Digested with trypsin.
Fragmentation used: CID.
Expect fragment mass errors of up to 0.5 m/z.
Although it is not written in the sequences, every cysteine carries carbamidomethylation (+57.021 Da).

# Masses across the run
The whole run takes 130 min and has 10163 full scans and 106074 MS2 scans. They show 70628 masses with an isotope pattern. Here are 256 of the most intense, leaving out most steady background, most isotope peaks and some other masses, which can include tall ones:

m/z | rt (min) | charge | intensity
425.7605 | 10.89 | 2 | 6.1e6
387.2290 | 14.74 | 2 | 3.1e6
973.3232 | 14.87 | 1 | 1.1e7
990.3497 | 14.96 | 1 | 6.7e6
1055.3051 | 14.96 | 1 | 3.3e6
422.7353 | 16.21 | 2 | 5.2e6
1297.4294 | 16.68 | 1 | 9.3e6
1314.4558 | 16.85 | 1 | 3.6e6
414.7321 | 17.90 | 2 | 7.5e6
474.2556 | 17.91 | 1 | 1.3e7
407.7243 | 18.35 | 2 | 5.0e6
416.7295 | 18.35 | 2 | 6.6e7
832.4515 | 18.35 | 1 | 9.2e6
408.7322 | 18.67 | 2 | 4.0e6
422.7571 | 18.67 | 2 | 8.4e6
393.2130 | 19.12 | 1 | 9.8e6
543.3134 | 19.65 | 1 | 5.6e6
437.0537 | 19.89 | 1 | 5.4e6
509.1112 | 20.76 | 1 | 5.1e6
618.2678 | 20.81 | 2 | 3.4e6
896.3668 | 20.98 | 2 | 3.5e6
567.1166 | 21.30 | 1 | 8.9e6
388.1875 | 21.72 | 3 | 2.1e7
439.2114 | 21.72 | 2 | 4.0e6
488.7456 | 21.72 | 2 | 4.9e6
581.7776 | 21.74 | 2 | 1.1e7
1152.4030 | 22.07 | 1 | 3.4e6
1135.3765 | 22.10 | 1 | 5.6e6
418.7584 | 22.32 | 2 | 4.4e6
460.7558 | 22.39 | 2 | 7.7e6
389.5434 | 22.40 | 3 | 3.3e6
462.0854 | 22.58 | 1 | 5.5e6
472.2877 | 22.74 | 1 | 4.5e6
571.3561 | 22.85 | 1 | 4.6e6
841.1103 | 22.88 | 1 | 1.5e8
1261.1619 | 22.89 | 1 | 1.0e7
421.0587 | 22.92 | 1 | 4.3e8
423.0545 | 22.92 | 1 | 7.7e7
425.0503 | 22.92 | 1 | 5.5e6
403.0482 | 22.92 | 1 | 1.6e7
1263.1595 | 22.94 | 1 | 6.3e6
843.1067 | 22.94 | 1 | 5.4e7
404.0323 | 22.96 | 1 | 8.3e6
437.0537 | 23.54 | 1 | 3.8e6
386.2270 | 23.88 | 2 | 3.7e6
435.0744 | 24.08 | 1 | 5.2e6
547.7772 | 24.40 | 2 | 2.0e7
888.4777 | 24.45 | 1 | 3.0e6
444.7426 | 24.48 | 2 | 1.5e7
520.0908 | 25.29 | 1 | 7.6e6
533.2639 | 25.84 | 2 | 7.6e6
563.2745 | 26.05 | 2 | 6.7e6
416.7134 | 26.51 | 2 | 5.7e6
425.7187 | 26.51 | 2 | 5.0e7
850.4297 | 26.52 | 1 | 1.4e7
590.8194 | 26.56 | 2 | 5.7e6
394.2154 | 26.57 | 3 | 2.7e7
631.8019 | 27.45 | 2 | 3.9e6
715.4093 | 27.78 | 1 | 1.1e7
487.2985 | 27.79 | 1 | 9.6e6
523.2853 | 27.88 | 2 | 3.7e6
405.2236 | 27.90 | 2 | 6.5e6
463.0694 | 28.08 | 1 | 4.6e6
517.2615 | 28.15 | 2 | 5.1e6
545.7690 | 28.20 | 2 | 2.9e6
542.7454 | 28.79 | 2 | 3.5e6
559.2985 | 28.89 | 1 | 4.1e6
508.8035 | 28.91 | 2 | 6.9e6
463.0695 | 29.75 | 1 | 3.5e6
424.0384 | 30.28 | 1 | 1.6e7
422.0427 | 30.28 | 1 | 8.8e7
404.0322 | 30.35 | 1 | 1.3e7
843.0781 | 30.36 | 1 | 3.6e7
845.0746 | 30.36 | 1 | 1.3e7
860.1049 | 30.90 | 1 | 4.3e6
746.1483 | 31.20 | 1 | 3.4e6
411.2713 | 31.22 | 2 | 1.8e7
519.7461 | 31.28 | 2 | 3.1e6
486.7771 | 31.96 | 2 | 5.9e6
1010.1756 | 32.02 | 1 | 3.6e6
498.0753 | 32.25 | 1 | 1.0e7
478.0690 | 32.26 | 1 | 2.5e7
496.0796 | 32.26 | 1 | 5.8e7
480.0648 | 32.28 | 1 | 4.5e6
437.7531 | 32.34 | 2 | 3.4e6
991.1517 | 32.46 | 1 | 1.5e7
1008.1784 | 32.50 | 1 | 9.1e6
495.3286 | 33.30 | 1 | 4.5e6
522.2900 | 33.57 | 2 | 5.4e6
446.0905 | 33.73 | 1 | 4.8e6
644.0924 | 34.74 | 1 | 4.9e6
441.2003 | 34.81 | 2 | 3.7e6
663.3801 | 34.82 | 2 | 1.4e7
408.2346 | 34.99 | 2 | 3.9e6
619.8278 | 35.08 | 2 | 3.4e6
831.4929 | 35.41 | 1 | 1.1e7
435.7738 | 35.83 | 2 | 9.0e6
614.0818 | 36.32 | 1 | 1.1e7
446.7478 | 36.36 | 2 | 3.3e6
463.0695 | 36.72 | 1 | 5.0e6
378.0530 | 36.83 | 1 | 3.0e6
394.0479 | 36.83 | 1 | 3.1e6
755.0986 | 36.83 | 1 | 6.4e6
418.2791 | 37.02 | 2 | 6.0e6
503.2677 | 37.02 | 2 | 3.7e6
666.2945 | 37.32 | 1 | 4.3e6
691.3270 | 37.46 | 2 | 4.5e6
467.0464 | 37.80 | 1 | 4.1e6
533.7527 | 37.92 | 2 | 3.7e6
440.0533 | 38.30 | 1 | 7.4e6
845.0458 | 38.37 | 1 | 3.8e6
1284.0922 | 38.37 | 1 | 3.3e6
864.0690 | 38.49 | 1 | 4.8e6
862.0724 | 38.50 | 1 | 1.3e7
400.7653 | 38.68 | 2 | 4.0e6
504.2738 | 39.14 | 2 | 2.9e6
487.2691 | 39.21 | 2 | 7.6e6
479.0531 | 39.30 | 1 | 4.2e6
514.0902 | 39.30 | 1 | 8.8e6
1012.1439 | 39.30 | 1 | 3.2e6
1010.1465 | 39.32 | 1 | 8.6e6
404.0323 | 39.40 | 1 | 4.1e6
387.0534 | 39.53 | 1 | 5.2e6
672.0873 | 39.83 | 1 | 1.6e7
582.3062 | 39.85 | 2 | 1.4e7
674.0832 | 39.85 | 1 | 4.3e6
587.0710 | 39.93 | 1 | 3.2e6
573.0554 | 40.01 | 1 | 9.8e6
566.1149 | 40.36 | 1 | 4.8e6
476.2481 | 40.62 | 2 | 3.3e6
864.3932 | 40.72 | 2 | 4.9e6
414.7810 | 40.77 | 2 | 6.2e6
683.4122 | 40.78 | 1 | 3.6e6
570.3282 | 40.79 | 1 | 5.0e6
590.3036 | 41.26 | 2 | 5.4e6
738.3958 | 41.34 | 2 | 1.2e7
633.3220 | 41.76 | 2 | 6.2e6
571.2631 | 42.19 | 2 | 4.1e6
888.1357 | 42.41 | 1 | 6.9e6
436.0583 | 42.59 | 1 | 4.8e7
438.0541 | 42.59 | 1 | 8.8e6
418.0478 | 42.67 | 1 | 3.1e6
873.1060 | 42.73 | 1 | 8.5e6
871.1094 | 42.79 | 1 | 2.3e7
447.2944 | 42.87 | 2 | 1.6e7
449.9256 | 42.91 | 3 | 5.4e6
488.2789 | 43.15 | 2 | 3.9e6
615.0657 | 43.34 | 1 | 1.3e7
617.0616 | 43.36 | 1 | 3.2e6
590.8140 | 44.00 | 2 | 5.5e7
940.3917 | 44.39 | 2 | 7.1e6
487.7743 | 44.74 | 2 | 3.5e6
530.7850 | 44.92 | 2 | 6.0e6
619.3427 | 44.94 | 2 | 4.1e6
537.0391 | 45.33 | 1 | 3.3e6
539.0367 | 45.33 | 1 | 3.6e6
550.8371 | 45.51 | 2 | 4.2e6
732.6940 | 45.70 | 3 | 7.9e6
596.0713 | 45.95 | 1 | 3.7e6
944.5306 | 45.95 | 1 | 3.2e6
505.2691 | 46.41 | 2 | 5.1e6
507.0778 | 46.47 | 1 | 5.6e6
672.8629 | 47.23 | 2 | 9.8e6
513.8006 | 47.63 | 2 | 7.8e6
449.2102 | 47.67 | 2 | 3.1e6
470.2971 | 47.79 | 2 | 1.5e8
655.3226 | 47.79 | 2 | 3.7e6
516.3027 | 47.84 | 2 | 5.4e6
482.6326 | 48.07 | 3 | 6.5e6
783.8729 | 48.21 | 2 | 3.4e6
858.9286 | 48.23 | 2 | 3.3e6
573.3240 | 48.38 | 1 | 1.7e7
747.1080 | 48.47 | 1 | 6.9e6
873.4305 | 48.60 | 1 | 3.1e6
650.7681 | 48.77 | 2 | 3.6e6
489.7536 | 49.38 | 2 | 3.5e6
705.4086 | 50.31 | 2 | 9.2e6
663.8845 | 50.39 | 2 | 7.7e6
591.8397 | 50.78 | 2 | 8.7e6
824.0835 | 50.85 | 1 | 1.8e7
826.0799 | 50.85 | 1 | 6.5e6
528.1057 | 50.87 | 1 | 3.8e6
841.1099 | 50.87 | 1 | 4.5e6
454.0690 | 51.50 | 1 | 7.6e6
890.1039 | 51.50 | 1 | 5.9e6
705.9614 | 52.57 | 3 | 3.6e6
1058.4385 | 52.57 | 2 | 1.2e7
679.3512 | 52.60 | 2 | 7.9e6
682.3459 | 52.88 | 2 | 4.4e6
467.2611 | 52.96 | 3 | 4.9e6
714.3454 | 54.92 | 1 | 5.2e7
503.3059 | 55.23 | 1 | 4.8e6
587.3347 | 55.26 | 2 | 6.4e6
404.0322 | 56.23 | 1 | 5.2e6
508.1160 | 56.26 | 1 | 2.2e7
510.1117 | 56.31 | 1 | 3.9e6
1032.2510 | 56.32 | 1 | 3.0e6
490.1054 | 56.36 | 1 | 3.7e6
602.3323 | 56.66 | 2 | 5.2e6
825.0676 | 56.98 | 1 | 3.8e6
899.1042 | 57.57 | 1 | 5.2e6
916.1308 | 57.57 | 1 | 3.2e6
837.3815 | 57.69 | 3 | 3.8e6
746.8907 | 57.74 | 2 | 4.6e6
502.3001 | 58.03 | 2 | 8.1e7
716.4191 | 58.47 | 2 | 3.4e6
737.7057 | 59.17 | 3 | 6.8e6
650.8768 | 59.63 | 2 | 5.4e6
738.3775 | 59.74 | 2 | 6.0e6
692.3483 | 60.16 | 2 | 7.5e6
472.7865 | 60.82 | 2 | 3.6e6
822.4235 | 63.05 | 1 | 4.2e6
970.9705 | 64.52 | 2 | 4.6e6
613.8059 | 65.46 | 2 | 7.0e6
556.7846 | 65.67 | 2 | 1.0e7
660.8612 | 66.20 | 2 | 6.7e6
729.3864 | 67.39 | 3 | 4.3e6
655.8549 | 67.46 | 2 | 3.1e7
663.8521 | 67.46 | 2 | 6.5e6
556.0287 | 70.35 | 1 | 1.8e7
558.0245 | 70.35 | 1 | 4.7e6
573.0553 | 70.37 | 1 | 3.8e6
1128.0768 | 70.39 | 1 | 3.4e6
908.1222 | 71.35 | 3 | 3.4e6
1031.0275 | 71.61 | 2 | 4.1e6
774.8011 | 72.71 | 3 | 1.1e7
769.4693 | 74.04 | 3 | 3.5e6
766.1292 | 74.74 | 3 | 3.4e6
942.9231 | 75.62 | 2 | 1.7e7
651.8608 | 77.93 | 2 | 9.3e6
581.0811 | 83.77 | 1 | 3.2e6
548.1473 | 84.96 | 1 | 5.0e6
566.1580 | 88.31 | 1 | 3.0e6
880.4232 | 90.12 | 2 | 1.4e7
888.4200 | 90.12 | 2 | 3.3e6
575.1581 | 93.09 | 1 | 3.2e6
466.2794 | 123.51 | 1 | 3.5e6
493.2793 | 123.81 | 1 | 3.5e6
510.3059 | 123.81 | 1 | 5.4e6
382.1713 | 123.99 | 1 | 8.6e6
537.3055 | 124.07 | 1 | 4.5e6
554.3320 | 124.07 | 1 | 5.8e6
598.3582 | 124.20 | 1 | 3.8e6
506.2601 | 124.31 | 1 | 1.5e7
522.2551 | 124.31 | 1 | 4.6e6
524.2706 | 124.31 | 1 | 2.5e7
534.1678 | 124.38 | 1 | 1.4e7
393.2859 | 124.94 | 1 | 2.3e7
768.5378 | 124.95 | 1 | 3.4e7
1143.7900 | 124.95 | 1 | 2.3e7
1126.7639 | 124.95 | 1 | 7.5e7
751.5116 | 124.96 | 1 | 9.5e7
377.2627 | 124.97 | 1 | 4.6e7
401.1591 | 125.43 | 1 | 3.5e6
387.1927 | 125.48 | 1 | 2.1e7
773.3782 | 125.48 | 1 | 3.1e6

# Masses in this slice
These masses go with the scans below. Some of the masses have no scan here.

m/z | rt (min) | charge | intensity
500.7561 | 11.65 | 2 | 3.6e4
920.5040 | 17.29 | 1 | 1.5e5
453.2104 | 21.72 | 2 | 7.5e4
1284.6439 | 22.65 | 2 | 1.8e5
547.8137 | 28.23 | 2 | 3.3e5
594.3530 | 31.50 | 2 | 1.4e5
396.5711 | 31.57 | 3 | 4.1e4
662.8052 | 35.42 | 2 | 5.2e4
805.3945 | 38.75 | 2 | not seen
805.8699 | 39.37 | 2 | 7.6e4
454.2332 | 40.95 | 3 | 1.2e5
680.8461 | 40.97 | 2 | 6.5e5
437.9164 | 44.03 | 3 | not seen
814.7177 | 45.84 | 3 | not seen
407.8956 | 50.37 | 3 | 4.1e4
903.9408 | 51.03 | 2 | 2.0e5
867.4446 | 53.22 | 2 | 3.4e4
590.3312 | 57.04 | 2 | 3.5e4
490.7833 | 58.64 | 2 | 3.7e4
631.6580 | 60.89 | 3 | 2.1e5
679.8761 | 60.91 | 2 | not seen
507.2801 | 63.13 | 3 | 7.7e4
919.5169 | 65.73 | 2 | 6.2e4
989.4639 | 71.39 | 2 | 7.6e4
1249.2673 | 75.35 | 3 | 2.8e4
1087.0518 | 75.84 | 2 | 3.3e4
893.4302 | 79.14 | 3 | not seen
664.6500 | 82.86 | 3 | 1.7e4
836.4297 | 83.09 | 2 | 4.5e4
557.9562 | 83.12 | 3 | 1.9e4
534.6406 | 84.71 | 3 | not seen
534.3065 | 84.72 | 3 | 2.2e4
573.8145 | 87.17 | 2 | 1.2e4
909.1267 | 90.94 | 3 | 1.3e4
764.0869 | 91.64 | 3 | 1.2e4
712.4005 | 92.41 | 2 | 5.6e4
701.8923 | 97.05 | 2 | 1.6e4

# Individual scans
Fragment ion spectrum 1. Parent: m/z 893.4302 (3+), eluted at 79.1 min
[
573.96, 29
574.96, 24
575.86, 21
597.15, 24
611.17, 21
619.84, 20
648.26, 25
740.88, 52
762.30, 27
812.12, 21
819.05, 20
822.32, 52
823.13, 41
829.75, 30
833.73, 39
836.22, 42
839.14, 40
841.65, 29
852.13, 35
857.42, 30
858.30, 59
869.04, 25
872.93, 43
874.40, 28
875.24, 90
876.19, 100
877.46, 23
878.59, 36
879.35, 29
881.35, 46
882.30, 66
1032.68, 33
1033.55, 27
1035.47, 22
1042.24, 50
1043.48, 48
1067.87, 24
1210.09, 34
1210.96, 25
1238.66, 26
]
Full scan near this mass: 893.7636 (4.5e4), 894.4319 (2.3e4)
Proposed sequence: SPVLEAPAYNPVIEYLCNNGNTDK
Posterior probability: 0.90
Labelled peaks: b6 = 597.15 | b12++ = 619.84 | y6 = 648.26 | b14++ = 740.88 | y7 = 762.30 | y14++ = 819.05 | b15++ = 822.32 | y15++ = 876.19 | y9 = 1035.47 | b12 = 1238.66

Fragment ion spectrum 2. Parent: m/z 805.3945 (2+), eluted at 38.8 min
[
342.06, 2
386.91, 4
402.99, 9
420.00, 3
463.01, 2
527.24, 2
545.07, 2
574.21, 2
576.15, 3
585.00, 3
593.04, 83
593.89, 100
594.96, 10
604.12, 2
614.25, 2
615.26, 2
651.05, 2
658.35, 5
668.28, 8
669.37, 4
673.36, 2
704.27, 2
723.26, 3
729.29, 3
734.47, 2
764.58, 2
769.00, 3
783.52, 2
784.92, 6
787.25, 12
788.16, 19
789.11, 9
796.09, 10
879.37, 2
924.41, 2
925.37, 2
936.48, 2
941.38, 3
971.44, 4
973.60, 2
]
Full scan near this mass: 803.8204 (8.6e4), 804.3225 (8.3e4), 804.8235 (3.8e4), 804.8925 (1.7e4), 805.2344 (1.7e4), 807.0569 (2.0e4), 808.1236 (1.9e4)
Proposed sequence: VLCEGNGPNPPADIR picked at isotope +1
Posterior probability: 0.55
Labelled peaks: y3 = 402.99 | y6 = 668.28 | y6 iso1 = 669.37 | prec-H2O++ = 796.09 | y8 = 879.37 | b9-NH3 = 924.41 | b9 = 941.38

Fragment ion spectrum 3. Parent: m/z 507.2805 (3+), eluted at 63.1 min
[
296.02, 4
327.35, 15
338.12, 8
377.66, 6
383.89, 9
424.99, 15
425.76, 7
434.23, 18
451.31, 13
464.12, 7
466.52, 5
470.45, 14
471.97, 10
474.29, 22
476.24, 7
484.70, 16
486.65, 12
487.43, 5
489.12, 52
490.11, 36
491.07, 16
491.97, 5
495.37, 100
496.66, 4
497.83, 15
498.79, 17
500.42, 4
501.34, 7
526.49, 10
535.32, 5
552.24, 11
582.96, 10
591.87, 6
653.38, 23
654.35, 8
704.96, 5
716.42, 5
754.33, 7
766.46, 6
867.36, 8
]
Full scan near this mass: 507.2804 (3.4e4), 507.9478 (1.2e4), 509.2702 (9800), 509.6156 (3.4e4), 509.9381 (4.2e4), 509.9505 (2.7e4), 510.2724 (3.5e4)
Proposed sequence: ELHNFLITTLYR
Posterior probability: 0.90
Labelled peaks: y5++ = 327.35 | y2 = 338.12 | b6++ = 377.66 | y6++ = 383.89 | b7++ or y3-NH3 = 434.23 | y3 = 451.31 | b8++ = 484.70 | y4 = 552.24 | b10-H2O++ = 582.96 | b10++ = 591.87 | y5 = 653.38 | y5 iso1 = 654.35 | b6 = 754.33 | y6 = 766.46 | b7 = 867.36

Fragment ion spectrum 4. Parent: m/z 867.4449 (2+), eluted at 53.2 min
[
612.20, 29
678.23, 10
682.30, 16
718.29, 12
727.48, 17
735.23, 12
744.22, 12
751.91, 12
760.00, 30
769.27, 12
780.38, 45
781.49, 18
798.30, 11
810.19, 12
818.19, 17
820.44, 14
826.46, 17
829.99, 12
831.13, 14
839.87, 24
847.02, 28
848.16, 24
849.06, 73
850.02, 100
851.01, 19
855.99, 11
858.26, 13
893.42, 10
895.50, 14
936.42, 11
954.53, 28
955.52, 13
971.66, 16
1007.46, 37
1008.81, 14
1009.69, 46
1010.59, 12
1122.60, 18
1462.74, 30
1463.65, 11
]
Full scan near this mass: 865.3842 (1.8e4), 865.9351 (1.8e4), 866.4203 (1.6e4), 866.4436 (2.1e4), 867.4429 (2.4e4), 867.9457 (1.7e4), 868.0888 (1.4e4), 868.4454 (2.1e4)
Proposed sequence: VGGGDVEIGGLPAPAGDPR
Posterior probability: 0.90
Labelled peaks: y6 = 612.20 | b8 = 727.48 | y8 = 780.38 | y8 iso1 = 781.49 | y18++ = 818.19 | y9 = 893.42 | b11-H2O = 936.42 | b11 = 954.53 | b11 iso1 = 955.52 | y11 = 1007.46 | b13 = 1122.60 | b17 = 1462.74 | b17 iso1 = 1463.65

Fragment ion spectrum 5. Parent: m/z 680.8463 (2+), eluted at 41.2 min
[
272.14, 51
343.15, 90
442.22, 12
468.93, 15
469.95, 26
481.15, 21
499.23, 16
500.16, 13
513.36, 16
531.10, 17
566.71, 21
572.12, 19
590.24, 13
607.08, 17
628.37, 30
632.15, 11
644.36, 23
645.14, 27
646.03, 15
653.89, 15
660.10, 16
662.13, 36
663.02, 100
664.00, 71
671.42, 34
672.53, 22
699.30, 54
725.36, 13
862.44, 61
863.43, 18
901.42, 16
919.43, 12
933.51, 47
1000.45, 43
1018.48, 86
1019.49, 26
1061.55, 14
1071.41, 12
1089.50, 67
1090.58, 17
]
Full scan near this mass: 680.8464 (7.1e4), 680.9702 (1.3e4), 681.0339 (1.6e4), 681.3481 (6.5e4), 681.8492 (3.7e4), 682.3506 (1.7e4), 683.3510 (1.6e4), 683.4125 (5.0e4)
Proposed sequence: EVAQAYADAVAPR
Posterior probability: 0.99
Labelled peaks: y2 or a3 = 272.14 | y3 = 343.15 | y4 = 442.22 | b5-H2O = 481.15 | b5 = 499.23 | y5 = 513.36 | y11++ = 566.71 | y6 = 628.37 | b6-H2O = 644.36 | y7 = 699.30 | y8 = 862.44 | y8 iso1 = 863.43 | b9-H2O = 901.42 | b9 = 919.43 | y9 = 933.51 | b10-H2O = 1000.45 | b10 = 1018.48 | b10 iso1 = 1019.49 | y10 = 1061.55 | b11-H2O = 1071.41 | b11 = 1089.50 | b11 iso1 = 1090.58

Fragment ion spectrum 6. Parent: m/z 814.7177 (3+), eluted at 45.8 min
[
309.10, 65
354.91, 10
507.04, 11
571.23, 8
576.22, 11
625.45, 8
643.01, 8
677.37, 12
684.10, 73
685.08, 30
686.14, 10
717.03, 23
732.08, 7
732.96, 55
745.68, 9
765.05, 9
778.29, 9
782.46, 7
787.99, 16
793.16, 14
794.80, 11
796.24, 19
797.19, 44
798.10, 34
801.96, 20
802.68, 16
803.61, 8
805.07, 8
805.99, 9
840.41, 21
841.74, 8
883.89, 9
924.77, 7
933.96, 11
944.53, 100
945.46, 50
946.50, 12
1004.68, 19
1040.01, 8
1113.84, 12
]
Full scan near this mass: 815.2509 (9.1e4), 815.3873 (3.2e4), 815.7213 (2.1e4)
Proposed sequence: SEFAGGTRPVEGEDGLYTGTGDVK
Posterior probability: 0.90
Labelled peaks: y6 = 576.22 | y7 = 677.37 | b14++ = 717.03 | b15++ = 745.68 | a8 = 778.29 | b16++ = 801.96 | y8 = 840.41 | b17++ = 883.89 | b18-H2O++ = 924.77 | b18++ = 933.96 | y20++ = 1004.68 | y21++ = 1040.01 | y22++ = 1113.84

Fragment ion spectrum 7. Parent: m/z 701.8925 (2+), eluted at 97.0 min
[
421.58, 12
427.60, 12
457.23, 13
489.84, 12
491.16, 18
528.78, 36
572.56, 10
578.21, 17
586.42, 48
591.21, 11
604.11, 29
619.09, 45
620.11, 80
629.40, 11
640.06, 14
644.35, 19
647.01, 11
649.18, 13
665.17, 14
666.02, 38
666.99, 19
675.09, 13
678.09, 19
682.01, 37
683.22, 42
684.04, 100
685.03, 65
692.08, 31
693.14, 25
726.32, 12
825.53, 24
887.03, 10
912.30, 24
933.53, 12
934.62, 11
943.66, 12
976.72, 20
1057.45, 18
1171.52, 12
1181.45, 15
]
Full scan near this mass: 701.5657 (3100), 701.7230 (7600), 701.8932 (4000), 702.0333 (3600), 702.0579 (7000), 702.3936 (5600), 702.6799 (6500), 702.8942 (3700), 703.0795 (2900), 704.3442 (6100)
Proposed sequence: [Acetyl]-ATVLEGLVSSSLGK
Posterior probability: 0.90
Labelled peaks: y5 = 491.16 | y6 = 578.21 | b7 = 726.32 | b8 = 825.53 | b9 = 912.30 | y12-NH3 or a12 = 1171.52 | b12-H2O = 1181.45

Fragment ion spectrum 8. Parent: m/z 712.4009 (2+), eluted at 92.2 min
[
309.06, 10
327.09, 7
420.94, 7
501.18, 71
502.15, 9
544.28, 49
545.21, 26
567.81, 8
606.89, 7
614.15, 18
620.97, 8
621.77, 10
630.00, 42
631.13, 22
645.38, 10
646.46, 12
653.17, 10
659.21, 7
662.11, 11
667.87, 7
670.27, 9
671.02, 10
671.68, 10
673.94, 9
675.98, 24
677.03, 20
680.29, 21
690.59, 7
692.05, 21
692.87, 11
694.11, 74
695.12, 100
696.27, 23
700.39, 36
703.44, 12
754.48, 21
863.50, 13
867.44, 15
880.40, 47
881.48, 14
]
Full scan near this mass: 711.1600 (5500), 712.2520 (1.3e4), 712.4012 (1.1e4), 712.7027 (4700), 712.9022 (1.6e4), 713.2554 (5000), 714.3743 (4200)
Proposed sequence: SGLANNLPLPPLAF
Posterior probability: 0.60
Labelled peaks: y5 = 544.28 | b7 = 670.27 | prec-H2O++ = 703.44 | y7 = 754.48 | b9-NH3 = 863.50 | y8 = 867.44 | b9 = 880.40 | b9 iso1 = 881.48

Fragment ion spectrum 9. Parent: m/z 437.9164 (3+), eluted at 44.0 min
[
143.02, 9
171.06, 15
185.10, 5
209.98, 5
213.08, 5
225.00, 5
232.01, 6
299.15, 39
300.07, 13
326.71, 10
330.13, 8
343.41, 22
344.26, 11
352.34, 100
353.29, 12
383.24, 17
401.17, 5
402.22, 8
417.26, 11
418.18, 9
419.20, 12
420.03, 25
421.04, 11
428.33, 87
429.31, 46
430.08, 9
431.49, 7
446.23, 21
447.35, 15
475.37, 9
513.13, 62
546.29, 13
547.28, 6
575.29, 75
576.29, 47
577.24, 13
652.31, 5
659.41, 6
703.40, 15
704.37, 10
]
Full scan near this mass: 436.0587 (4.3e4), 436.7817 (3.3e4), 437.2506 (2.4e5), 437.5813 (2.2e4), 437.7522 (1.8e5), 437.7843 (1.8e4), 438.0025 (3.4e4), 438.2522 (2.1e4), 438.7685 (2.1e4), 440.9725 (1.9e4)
Proposed sequence: SKEPPLLEEIR picked at isotope +1
Posterior probability: 0.35
Labelled peaks: b6++ = 326.71 | y5++ = 330.13 | b7++ = 383.24 | y3 = 417.26 | y4 = 546.29 | y4 iso1 = 547.28 | b6 = 652.31 | y5 = 659.41

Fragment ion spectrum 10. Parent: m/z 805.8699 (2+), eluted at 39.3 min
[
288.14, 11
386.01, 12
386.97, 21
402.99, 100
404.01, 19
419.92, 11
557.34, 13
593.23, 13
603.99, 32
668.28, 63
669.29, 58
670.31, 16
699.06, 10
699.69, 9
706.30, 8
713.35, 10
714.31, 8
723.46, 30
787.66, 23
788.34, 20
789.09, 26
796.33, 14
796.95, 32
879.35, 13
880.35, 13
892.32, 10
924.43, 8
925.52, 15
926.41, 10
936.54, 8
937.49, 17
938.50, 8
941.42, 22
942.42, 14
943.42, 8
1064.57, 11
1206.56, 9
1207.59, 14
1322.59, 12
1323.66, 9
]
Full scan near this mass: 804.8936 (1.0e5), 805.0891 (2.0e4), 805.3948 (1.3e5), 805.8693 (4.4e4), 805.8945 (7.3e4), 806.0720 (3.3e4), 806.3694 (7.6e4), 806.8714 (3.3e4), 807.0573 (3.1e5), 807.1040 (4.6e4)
Proposed sequence: SVTTSATADAIEECR
Posterior probability: 0.90
Labelled peaks: b3 = 288.14 | y4 = 593.23 | y5 = 706.30 | prec-H2O++ = 796.95 | y7 = 892.32 | y9 = 1064.57

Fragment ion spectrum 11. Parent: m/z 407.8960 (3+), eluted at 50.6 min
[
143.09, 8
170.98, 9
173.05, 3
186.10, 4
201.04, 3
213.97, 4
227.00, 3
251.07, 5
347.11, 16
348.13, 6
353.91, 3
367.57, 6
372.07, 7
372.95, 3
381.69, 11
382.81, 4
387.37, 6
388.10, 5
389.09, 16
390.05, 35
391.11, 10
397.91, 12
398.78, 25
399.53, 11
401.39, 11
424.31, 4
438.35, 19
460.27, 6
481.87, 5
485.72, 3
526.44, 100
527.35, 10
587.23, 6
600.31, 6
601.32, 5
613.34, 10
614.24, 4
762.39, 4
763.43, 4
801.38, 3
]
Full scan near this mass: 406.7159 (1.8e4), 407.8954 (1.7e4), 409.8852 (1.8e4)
Proposed sequence: GILHPPFLGDR
Posterior probability: 0.90
Labelled peaks: a2 = 143.09 | b2 = 170.98 | y3 = 347.11 | b7++ = 381.69 | y10+++ = 389.09 | y7++ = 401.39 | b8++ = 438.35 | y4 = 460.27 | y9++ = 526.44 | b7 = 762.39 | y7 = 801.38

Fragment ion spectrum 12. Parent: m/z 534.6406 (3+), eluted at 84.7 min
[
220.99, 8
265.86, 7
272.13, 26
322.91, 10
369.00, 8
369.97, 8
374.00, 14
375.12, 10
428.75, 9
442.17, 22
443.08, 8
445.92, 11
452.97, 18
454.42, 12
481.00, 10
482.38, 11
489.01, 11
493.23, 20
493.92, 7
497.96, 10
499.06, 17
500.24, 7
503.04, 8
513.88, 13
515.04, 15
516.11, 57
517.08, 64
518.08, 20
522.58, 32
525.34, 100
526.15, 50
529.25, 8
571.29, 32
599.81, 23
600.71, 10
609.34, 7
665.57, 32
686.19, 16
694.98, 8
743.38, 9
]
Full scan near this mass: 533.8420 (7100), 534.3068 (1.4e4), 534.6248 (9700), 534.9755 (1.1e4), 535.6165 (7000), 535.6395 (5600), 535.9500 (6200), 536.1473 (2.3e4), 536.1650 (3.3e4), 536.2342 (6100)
Proposed sequence: VLAAVAAFLESSGLPR picked at isotope +1
Posterior probability: 0.99
Labelled peaks: y2 = 272.13 | b9++ = 428.75 | y4 = 442.17 | y4 iso1 = 443.08 | b5 = 454.42 | b10++ = 493.23 | b6 = 525.34 | y5 = 529.25 | b12-H2O++ = 571.29 | b14++ = 665.57 | y14++ = 694.98 | b8 = 743.38

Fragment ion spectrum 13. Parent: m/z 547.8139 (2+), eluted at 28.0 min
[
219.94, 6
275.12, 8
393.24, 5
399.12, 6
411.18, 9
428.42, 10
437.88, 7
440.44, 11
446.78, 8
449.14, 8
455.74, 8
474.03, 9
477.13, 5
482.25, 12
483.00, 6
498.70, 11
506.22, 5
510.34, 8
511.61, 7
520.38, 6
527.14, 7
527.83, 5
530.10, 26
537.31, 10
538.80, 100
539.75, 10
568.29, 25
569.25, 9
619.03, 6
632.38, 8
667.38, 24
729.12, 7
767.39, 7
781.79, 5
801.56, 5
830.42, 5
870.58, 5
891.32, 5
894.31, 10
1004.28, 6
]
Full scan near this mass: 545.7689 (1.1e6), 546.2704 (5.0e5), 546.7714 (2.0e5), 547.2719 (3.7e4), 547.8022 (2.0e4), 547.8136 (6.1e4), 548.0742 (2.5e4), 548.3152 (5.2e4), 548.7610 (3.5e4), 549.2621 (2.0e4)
Proposed sequence: QAEVVPPVQK
Posterior probability: 0.35
Labelled peaks: y2 = 275.12 | b4-NH3 = 411.18 | b5 = 527.14 | prec-H2O++ = 538.80 | y5 = 568.29 | y5 iso1 = 569.25 | y6 = 667.38

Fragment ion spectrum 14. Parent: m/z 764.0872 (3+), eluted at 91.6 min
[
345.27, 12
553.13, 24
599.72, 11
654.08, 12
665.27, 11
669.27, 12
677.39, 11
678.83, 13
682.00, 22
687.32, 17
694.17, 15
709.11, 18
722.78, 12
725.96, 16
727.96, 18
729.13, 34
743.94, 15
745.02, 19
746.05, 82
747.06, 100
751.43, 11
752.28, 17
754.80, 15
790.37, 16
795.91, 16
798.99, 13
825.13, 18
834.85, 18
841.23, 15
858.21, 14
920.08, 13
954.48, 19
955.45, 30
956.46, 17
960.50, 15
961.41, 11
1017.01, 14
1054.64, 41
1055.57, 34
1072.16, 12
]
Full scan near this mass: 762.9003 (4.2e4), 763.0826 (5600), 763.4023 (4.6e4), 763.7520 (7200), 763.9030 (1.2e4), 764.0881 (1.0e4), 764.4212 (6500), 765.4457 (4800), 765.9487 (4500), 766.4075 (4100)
Proposed sequence: SGLTSLQNLLTSNPGLAAVFASK picked at isotope +1
Posterior probability: 0.60
Labelled peaks: b13++ = 665.27 | b7-H2O = 669.27 | b7 = 687.32 | y15++ = 745.02 | b16++ = 798.99 | b17++ = 834.85 | y10 = 960.50 | y10 iso1 = 961.41 | y20++ = 1017.01 | b22++ = 1072.16

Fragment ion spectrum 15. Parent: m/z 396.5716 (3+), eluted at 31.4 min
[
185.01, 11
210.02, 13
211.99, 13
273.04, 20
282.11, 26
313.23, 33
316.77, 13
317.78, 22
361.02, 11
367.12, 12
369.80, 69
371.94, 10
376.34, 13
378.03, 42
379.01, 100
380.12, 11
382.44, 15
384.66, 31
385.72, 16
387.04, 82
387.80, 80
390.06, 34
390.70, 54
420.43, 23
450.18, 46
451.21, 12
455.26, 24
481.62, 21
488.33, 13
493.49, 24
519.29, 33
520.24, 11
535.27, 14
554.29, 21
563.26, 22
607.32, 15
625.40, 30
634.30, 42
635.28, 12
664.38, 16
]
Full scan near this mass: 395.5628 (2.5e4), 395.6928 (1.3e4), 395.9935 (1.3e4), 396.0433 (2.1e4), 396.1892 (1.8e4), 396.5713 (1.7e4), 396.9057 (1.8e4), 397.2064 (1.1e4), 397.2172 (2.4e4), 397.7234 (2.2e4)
Proposed sequence: KNVIVAITSDK
Posterior probability: 0.98
Labelled peaks: y5++ = 282.11 | b6++ = 313.23 | y6++ = 317.78 | y7++ = 367.12 | b7++ = 369.80 | prec-H2O+++ = 390.70 | b8++ = 420.43 | y4 = 450.18 | y4 iso1 = 451.21 | b4 = 455.26 | b5 = 554.29 | y5 = 563.26 | b6-H2O = 607.32 | b6 = 625.40 | y6 = 634.30 | y6 iso1 = 635.28

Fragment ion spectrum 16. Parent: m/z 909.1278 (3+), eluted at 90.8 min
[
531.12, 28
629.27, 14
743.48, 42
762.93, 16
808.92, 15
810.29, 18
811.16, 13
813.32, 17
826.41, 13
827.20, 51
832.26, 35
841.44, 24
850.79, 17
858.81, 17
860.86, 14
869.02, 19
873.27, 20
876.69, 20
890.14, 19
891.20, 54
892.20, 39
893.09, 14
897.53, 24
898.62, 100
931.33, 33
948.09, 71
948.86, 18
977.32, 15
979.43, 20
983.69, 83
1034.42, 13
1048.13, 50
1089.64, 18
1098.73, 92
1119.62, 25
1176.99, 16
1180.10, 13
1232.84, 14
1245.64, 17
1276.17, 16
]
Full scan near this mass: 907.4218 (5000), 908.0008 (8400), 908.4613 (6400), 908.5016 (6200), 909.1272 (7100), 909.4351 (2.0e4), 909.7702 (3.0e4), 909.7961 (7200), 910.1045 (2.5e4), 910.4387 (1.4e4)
Proposed sequence: [Acetyl]-MSIHFSSPVFTSRSAAFSGRGAQVR
Posterior probability: 0.65
Labelled peaks: y7 = 743.48 | y8-NH3 = 813.32 | b7 = 832.26 | y17-H2O++ = 890.14 | y9 = 977.32 | y20++ = 1034.42 | b20-H2O++ = 1089.64 | b20++ = 1098.73 | y11 = 1119.62 | y22++ = 1176.99 | b24++ = 1276.17

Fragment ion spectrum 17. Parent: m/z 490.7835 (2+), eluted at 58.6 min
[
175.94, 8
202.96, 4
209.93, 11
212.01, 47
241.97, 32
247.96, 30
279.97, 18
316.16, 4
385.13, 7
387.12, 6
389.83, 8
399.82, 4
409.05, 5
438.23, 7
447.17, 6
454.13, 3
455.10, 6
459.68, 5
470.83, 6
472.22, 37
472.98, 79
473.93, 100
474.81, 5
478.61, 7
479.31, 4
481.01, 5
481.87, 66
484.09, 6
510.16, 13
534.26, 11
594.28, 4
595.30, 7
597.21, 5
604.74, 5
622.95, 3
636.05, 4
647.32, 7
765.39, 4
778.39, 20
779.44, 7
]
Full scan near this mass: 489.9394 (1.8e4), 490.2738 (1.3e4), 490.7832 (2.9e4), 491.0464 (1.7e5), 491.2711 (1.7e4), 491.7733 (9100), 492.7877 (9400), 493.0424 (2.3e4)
Proposed sequence: TTMLFVIR
Posterior probability: 0.70
Labelled peaks: b2 = 202.96 | b3-H2O = 316.16 | y3 = 387.12 | y6++ = 389.83 | b4 = 447.17 | prec-H2O++ = 481.87 | y4 = 534.26 | b5 = 594.28 | y5 = 647.32 | y6 = 778.39 | y6 iso1 = 779.44

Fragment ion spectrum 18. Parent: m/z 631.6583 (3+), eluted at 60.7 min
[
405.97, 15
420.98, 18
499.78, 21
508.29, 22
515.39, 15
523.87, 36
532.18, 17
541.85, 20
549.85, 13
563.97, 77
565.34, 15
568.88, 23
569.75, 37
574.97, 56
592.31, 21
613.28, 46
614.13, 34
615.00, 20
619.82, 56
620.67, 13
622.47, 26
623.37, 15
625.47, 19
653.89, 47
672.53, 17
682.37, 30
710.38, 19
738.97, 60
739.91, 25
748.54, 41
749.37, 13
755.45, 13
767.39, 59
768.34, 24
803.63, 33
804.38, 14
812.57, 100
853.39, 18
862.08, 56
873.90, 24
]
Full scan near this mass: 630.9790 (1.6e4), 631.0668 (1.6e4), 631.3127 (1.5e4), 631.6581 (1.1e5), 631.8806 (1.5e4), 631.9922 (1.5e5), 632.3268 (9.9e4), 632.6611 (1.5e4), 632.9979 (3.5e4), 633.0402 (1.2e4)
Proposed sequence: GLVQDLEKDQGSSEFLK
Posterior probability: 0.99
Labelled peaks: b9++ = 499.78 | b10++ = 563.97 | y10++ = 569.75 | y15+++ = 574.97 | b11++ = 592.31 | y6 = 710.38 | y13++ = 748.54 | b7 = 755.45 | y7 = 767.39 | y7 iso1 = 768.34 | y14++ = 812.57 | y15++ = 862.08 | b16++ = 873.90

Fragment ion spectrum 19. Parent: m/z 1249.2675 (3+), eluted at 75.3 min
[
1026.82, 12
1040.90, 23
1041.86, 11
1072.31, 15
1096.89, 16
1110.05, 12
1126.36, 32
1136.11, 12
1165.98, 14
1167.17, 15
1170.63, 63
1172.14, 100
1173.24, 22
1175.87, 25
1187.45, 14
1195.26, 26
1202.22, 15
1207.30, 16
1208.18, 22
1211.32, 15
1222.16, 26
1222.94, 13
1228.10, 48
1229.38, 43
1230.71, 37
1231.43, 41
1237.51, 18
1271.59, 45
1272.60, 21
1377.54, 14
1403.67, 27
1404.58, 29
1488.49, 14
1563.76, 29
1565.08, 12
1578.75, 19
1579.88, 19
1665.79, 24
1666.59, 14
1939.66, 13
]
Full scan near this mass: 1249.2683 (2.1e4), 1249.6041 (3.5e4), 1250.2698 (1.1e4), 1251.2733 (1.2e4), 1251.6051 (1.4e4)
Proposed sequence: IASETSPGSACSVGVYVNCGSVYETPETLGATQLLK
Posterior probability: 0.60
Labelled peaks: y19++ = 1040.90 | y11 = 1170.63 | y21++ = 1172.14 | y12 = 1271.59 | y12 iso1 = 1272.60 | b15 = 1403.67 | b15 iso1 = 1404.58 | y14 = 1563.76 | b17 = 1665.79

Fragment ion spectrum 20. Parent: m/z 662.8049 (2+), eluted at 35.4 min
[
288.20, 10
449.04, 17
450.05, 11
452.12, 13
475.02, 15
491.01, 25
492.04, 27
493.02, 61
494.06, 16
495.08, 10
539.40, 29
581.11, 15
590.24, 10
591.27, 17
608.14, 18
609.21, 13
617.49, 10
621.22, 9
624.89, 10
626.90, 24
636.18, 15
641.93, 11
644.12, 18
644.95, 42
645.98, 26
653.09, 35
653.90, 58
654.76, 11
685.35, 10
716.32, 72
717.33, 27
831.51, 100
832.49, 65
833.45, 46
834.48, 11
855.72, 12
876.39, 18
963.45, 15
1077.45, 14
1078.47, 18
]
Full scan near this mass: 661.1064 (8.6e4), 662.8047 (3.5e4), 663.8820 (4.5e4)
Proposed sequence: FVNSCPDTDLR picked at isotope +1
Posterior probability: 0.99
Labelled peaks: y2 = 288.20 | y9++ = 539.40 | b5-H2O = 590.24 | b5-NH3 = 591.27 | b5 = 608.14 | prec-H2O++ = 653.09 | y6 = 716.32 | y6 iso1 = 717.33 | y7 = 876.39 | y8 = 963.45 | y9 = 1077.45

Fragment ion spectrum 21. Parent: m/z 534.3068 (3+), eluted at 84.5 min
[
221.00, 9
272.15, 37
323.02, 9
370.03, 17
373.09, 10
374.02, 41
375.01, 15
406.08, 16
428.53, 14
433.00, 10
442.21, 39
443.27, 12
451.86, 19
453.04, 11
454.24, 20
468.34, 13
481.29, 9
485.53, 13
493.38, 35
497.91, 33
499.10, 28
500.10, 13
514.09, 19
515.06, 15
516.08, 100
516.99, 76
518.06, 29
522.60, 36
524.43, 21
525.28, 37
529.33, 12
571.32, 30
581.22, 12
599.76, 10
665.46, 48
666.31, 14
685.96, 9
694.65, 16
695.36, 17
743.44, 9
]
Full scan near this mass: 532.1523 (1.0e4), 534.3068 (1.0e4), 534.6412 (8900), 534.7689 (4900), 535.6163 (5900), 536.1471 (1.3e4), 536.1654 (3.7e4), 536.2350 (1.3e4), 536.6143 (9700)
Proposed sequence: VLAAVAAFLESSGLPR
Posterior probability: 0.99
Labelled peaks: y2 = 272.15 | y4 = 442.21 | y4 iso1 = 443.27 | b5 = 454.24 | b10++ = 493.38 | b6 = 525.28 | y5 = 529.33 | b12-H2O++ = 571.32 | b14++ = 665.46 | y14++ = 695.36 | b8 = 743.44

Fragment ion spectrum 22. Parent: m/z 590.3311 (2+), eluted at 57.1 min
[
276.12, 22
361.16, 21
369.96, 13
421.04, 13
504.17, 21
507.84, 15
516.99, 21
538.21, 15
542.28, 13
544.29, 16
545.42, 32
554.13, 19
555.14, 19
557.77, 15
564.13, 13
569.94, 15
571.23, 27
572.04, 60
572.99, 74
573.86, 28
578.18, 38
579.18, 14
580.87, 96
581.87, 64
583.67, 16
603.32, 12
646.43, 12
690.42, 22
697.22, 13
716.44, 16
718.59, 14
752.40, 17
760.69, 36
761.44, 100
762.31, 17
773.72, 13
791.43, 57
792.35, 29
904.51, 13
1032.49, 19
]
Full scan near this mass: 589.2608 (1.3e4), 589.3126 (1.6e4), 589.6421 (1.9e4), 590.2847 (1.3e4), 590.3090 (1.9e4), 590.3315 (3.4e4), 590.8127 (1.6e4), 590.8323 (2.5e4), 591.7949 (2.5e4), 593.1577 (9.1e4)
Proposed sequence: FGAITSVVVMR
Posterior probability: 0.99
Labelled peaks: b3 = 276.12 | a4 = 361.16 | y4 = 504.17 | y10++ = 516.99 | prec-H2O++ = 580.87 | y5 = 603.32 | y6 = 690.42 | y7 = 791.43 | y7 iso1 = 792.35 | y8 = 904.51 | y10 = 1032.49

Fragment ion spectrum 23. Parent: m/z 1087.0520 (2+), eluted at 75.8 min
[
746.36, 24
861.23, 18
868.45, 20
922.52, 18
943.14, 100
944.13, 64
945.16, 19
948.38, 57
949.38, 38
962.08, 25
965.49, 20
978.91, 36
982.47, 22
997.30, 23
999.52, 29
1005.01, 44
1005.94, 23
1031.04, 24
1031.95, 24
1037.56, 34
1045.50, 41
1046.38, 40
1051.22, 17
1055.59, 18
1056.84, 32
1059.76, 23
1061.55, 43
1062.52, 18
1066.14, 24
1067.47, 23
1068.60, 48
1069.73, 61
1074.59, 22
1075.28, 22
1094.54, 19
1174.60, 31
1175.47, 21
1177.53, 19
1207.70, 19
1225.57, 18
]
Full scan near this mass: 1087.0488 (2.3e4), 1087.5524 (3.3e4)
Proposed sequence: ESLGVGDEVLLLSDGNGELTR
Posterior probability: 0.90
Labelled peaks: y7 = 746.36 | b9-H2O = 868.45 | y18++ = 922.52 | y9 = 948.38 | y9 iso1 = 949.38 | y19++ = 978.91 | b10 = 999.52 | y10 = 1061.55 | y10 iso1 = 1062.52 | b11-H2O = 1094.54 | y11 = 1174.60 | y11 iso1 = 1175.47 | b12-H2O = 1207.70 | b12 = 1225.57

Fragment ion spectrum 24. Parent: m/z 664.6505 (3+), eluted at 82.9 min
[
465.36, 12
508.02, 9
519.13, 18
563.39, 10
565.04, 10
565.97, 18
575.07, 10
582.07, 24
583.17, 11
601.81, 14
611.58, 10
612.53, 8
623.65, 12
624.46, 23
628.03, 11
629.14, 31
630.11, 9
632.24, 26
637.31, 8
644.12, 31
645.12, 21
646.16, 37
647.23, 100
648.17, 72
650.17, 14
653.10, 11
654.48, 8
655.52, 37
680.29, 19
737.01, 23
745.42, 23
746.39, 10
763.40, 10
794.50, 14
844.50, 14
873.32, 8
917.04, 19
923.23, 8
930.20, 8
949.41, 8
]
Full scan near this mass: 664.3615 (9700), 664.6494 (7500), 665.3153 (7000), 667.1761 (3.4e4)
Proposed sequence: TGGYTTANYIWDMLQTR picked at isotope +1
Posterior probability: 0.75
Labelled peaks: b9++ = 465.36 | y6 = 763.40 | b14++ = 794.50 | y15++ = 917.04 | y7 = 949.41

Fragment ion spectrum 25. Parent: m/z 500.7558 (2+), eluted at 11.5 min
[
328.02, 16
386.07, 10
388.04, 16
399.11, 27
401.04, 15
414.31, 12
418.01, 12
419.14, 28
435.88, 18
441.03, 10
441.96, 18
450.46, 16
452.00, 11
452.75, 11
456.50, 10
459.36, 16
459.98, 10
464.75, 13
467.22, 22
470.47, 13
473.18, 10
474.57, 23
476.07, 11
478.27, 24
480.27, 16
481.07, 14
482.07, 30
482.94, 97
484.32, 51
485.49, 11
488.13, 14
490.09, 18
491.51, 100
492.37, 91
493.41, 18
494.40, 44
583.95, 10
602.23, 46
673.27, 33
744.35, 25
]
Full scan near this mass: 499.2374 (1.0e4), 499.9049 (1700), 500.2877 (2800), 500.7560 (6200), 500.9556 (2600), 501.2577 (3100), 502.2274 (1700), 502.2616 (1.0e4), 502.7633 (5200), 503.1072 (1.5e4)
Proposed sequence: AGGAAAPAAESK
Posterior probability: 0.55
Labelled peaks: b5 = 328.02 | b6 = 399.11 | b7-H2O = 478.27 | y5-NH3 = 488.13 | prec-H2O++ = 491.51 | y6 = 602.23 | y7 = 673.27 | y8 = 744.35

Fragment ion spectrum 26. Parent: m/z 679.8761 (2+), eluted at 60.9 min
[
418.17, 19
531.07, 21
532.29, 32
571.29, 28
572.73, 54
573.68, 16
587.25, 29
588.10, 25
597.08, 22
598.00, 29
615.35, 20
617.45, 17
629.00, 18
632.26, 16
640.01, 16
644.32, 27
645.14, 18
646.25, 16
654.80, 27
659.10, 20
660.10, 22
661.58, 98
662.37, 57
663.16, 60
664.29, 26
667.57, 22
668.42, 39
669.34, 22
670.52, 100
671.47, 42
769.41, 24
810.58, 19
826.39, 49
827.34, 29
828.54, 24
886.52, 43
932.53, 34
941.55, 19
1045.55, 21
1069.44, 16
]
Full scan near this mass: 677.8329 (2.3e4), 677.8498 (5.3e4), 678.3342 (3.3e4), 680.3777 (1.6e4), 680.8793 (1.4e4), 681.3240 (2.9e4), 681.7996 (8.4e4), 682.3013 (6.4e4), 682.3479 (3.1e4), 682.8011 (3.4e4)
Proposed sequence: TIVLGCALLQDR
Posterior probability: 0.99
Labelled peaks: y3 = 418.17 | y4 = 531.07 | y10++ = 572.73 | y5 or b6 = 644.32 | prec-H2O++ = 670.52 | b8-H2O = 810.58 | y8 = 932.53 | b9 = 941.55 | y9 = 1045.55 | b10 = 1069.44

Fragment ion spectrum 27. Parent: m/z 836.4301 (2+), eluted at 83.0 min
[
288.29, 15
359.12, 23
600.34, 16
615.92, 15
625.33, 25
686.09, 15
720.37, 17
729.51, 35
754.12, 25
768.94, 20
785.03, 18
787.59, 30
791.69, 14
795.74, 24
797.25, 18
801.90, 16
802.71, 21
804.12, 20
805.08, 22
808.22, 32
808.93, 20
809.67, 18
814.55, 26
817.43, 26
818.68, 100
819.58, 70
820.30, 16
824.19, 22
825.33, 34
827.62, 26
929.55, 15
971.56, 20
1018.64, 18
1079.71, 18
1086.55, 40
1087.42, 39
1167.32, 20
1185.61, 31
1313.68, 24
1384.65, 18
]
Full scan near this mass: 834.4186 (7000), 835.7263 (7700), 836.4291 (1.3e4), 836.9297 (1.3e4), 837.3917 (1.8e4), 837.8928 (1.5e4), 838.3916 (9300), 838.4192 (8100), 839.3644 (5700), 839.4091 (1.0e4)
Proposed sequence: ANSDVVDEIEQLALR
Posterior probability: 0.99
Labelled peaks: y2 = 288.29 | y3 = 359.12 | y5 = 600.34 | y6 = 729.51 | prec-H2O++ = 827.62 | y8 = 971.56 | y9 = 1086.55 | y10 = 1185.61 | b12 = 1313.68 | b13 = 1384.65

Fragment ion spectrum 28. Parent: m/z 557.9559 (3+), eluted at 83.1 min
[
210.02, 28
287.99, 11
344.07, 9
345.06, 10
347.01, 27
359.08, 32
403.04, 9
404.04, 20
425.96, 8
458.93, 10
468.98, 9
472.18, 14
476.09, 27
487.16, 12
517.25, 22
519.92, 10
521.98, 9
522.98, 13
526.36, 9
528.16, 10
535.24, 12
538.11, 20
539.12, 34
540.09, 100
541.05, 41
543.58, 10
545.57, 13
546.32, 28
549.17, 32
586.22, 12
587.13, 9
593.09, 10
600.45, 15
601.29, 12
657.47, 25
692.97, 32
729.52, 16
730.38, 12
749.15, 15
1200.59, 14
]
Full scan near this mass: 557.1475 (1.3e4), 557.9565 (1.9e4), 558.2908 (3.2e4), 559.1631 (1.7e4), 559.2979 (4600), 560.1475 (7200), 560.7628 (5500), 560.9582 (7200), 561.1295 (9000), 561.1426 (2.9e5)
The same neutral mass as scan 27, at another charge and at about the same time. Shared peaks include scan 27's y2, y3, y5 and y6.
Proposed sequence: ANSDVVDEIEQLALR
Posterior probability: 0.99
Labelled peaks: y2 = 287.99 | y3 = 359.08 | y4 or b9++ = 472.18 | b5 = 487.16 | y9++ = 543.58 | b6 = 586.22 | y10++ = 593.09 | y5 = 600.45 | b12++ = 657.47 | b13++ = 692.97 | y6 = 729.52 | b14++ = 749.15 | b11 = 1200.59

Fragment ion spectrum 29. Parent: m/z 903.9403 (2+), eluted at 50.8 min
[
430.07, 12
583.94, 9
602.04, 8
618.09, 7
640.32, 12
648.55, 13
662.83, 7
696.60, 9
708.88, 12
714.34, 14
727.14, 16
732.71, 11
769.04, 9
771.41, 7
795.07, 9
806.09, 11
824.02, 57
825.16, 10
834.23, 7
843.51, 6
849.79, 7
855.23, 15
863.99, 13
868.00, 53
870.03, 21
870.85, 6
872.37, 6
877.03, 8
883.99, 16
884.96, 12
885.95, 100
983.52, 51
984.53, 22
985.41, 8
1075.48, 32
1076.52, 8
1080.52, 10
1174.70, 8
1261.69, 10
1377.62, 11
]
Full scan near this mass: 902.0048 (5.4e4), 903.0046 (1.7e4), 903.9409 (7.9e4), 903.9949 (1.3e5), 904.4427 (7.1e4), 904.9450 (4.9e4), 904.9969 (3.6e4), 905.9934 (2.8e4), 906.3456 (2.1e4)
Proposed sequence: ELDTSSVGYQSPLPADK
Posterior probability: 0.90
Labelled peaks: y4 = 430.07 | y6 = 640.32 | b7-H2O = 714.34 | y7 = 727.14 | b8-H2O = 771.41 | y8 = 855.23 | y10 = 1075.48 | y10 iso1 = 1076.52 | b10 = 1080.52 | y11 = 1174.70 | y12 = 1261.69 | b13 = 1377.62

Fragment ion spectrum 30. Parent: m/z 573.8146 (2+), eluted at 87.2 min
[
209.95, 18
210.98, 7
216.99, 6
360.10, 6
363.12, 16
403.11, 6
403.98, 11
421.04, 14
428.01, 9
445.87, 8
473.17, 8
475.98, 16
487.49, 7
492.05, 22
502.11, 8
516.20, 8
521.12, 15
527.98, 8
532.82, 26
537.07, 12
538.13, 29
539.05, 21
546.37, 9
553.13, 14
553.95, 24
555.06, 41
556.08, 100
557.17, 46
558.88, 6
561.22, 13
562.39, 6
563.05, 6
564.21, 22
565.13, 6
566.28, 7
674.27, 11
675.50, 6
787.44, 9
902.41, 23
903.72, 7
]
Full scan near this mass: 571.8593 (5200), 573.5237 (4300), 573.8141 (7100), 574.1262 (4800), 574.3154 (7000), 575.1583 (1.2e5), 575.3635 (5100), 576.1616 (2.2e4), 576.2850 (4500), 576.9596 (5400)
Proposed sequence: MLDLIDWLK
Posterior probability: 0.90
Labelled peaks: a2 = 216.99 | b3 = 360.10 | b4 = 473.17 | y4 = 561.22 | y4 iso1 = 562.39 | y5 = 674.27 | y6 = 787.44 | y7 = 902.41

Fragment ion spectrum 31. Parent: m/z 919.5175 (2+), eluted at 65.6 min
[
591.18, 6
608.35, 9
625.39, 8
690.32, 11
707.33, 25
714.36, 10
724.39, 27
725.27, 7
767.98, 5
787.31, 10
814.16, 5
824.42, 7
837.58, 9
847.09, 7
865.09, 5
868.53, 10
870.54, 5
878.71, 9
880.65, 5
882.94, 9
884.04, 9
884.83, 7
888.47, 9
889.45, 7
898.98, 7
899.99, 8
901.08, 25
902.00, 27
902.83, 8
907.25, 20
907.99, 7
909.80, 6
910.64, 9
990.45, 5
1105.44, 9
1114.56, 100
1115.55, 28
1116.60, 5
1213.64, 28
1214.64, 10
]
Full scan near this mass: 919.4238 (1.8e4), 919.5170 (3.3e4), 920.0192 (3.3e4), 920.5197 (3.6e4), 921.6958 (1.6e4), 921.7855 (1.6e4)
Proposed sequence: LAVNNIVPETPSEITLK
Posterior probability: 0.90
Labelled peaks: b6-NH3 = 608.35 | b6 = 625.39 | y6 = 690.32 | b7-NH3 = 707.33 | b7 = 724.39 | b7 iso1 = 725.27 | y7 = 787.31 | y8-H2O = 870.54 | y8 = 888.47 | prec-H2O++ = 910.64 | y10 = 1114.56 | y10 iso1 = 1115.55 | y11 = 1213.64 | y11 iso1 = 1214.64

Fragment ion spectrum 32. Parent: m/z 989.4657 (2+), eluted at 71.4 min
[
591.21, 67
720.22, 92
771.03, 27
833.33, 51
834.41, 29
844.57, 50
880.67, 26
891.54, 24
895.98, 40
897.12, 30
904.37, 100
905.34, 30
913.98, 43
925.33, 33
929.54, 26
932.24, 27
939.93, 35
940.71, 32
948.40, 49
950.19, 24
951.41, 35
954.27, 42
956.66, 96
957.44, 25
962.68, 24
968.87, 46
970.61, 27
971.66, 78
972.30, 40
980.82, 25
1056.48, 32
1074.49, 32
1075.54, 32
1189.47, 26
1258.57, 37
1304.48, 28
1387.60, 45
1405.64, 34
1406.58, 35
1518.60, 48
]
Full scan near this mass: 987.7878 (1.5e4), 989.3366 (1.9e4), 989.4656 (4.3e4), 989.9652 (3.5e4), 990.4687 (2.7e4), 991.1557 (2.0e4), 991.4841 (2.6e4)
Proposed sequence: ECGILTDDGIAIEGPDFR
Posterior probability: 0.99
Labelled peaks: y5 = 591.21 | y6 = 720.22 | y7 = 833.33 | y7 iso1 = 834.41 | y8 = 904.37 | y8 iso1 = 905.34 | y10 = 1074.49 | y11 = 1189.47 | b12 = 1258.57 | y12 = 1304.48 | b13 = 1387.60 | y13 = 1405.64 | y13 iso1 = 1406.58 | y14 = 1518.60

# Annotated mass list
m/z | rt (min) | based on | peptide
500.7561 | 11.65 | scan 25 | AGGAAAPAAESK (uncertain)
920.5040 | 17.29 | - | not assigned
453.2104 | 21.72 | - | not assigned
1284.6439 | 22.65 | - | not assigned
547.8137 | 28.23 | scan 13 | QAEVVPPVQK (only a guess)
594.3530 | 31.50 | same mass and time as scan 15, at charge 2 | KNVIVAITSDK
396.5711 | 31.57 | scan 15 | KNVIVAITSDK
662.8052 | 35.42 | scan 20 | FVNSCPDTDLR picked at isotope +1
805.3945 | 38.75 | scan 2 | VLCEGNGPNPPADIR picked at isotope +1 (uncertain)
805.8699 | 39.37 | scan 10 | SVTTSATADAIEECR
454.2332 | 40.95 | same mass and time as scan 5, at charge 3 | EVAQAYADAVAPR
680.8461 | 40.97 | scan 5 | EVAQAYADAVAPR
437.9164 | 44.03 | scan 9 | SKEPPLLEEIR picked at isotope +1 (only a guess)
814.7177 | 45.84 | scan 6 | SEFAGGTRPVEGEDGLYTGTGDVK
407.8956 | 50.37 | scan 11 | GILHPPFLGDR
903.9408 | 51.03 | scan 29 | ELDTSSVGYQSPLPADK
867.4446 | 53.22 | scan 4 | VGGGDVEIGGLPAPAGDPR
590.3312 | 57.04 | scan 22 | FGAITSVVVMR
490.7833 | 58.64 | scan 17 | TTMLFVIR (uncertain)
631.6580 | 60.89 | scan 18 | GLVQDLEKDQGSSEFLK
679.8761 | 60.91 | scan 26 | TIVLGCALLQDR
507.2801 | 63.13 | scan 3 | ELHNFLITTLYR
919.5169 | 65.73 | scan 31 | LAVNNIVPETPSEITLK
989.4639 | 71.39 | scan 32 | ECGILTDDGIAIEGPDFR
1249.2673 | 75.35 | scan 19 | IASETSPGSACSVGVYVNCGSVYETPETLGATQLLK (uncertain)
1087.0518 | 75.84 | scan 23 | ESLGVGDEVLLLSDGNGELTR
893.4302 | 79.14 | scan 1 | SPVLEAPAYNPVIEYLCNNGNTDK
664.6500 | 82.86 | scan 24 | TGGYTTANYIWDMLQTR picked at isotope +1 (uncertain)
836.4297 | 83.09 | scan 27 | ANSDVVDEIEQLALR
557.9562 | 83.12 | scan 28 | ANSDVVDEIEQLALR
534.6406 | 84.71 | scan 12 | VLAAVAAFLESSGLPR picked at isotope +1
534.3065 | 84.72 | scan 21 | VLAAVAAFLESSGLPR
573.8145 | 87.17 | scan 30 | MLDLIDWLK
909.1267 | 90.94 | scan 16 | [Acetyl]-MSIHFSSPVFTSRSAAFSGRGAQVR (uncertain)
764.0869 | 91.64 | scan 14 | SGLTSLQNLLTSNPGLAAVFASK picked at isotope +1 (uncertain)
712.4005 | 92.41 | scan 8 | SGLANNLPLPPLAF (uncertain)
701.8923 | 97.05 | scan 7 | [Acetyl]-ATVLEGLVSSSLGK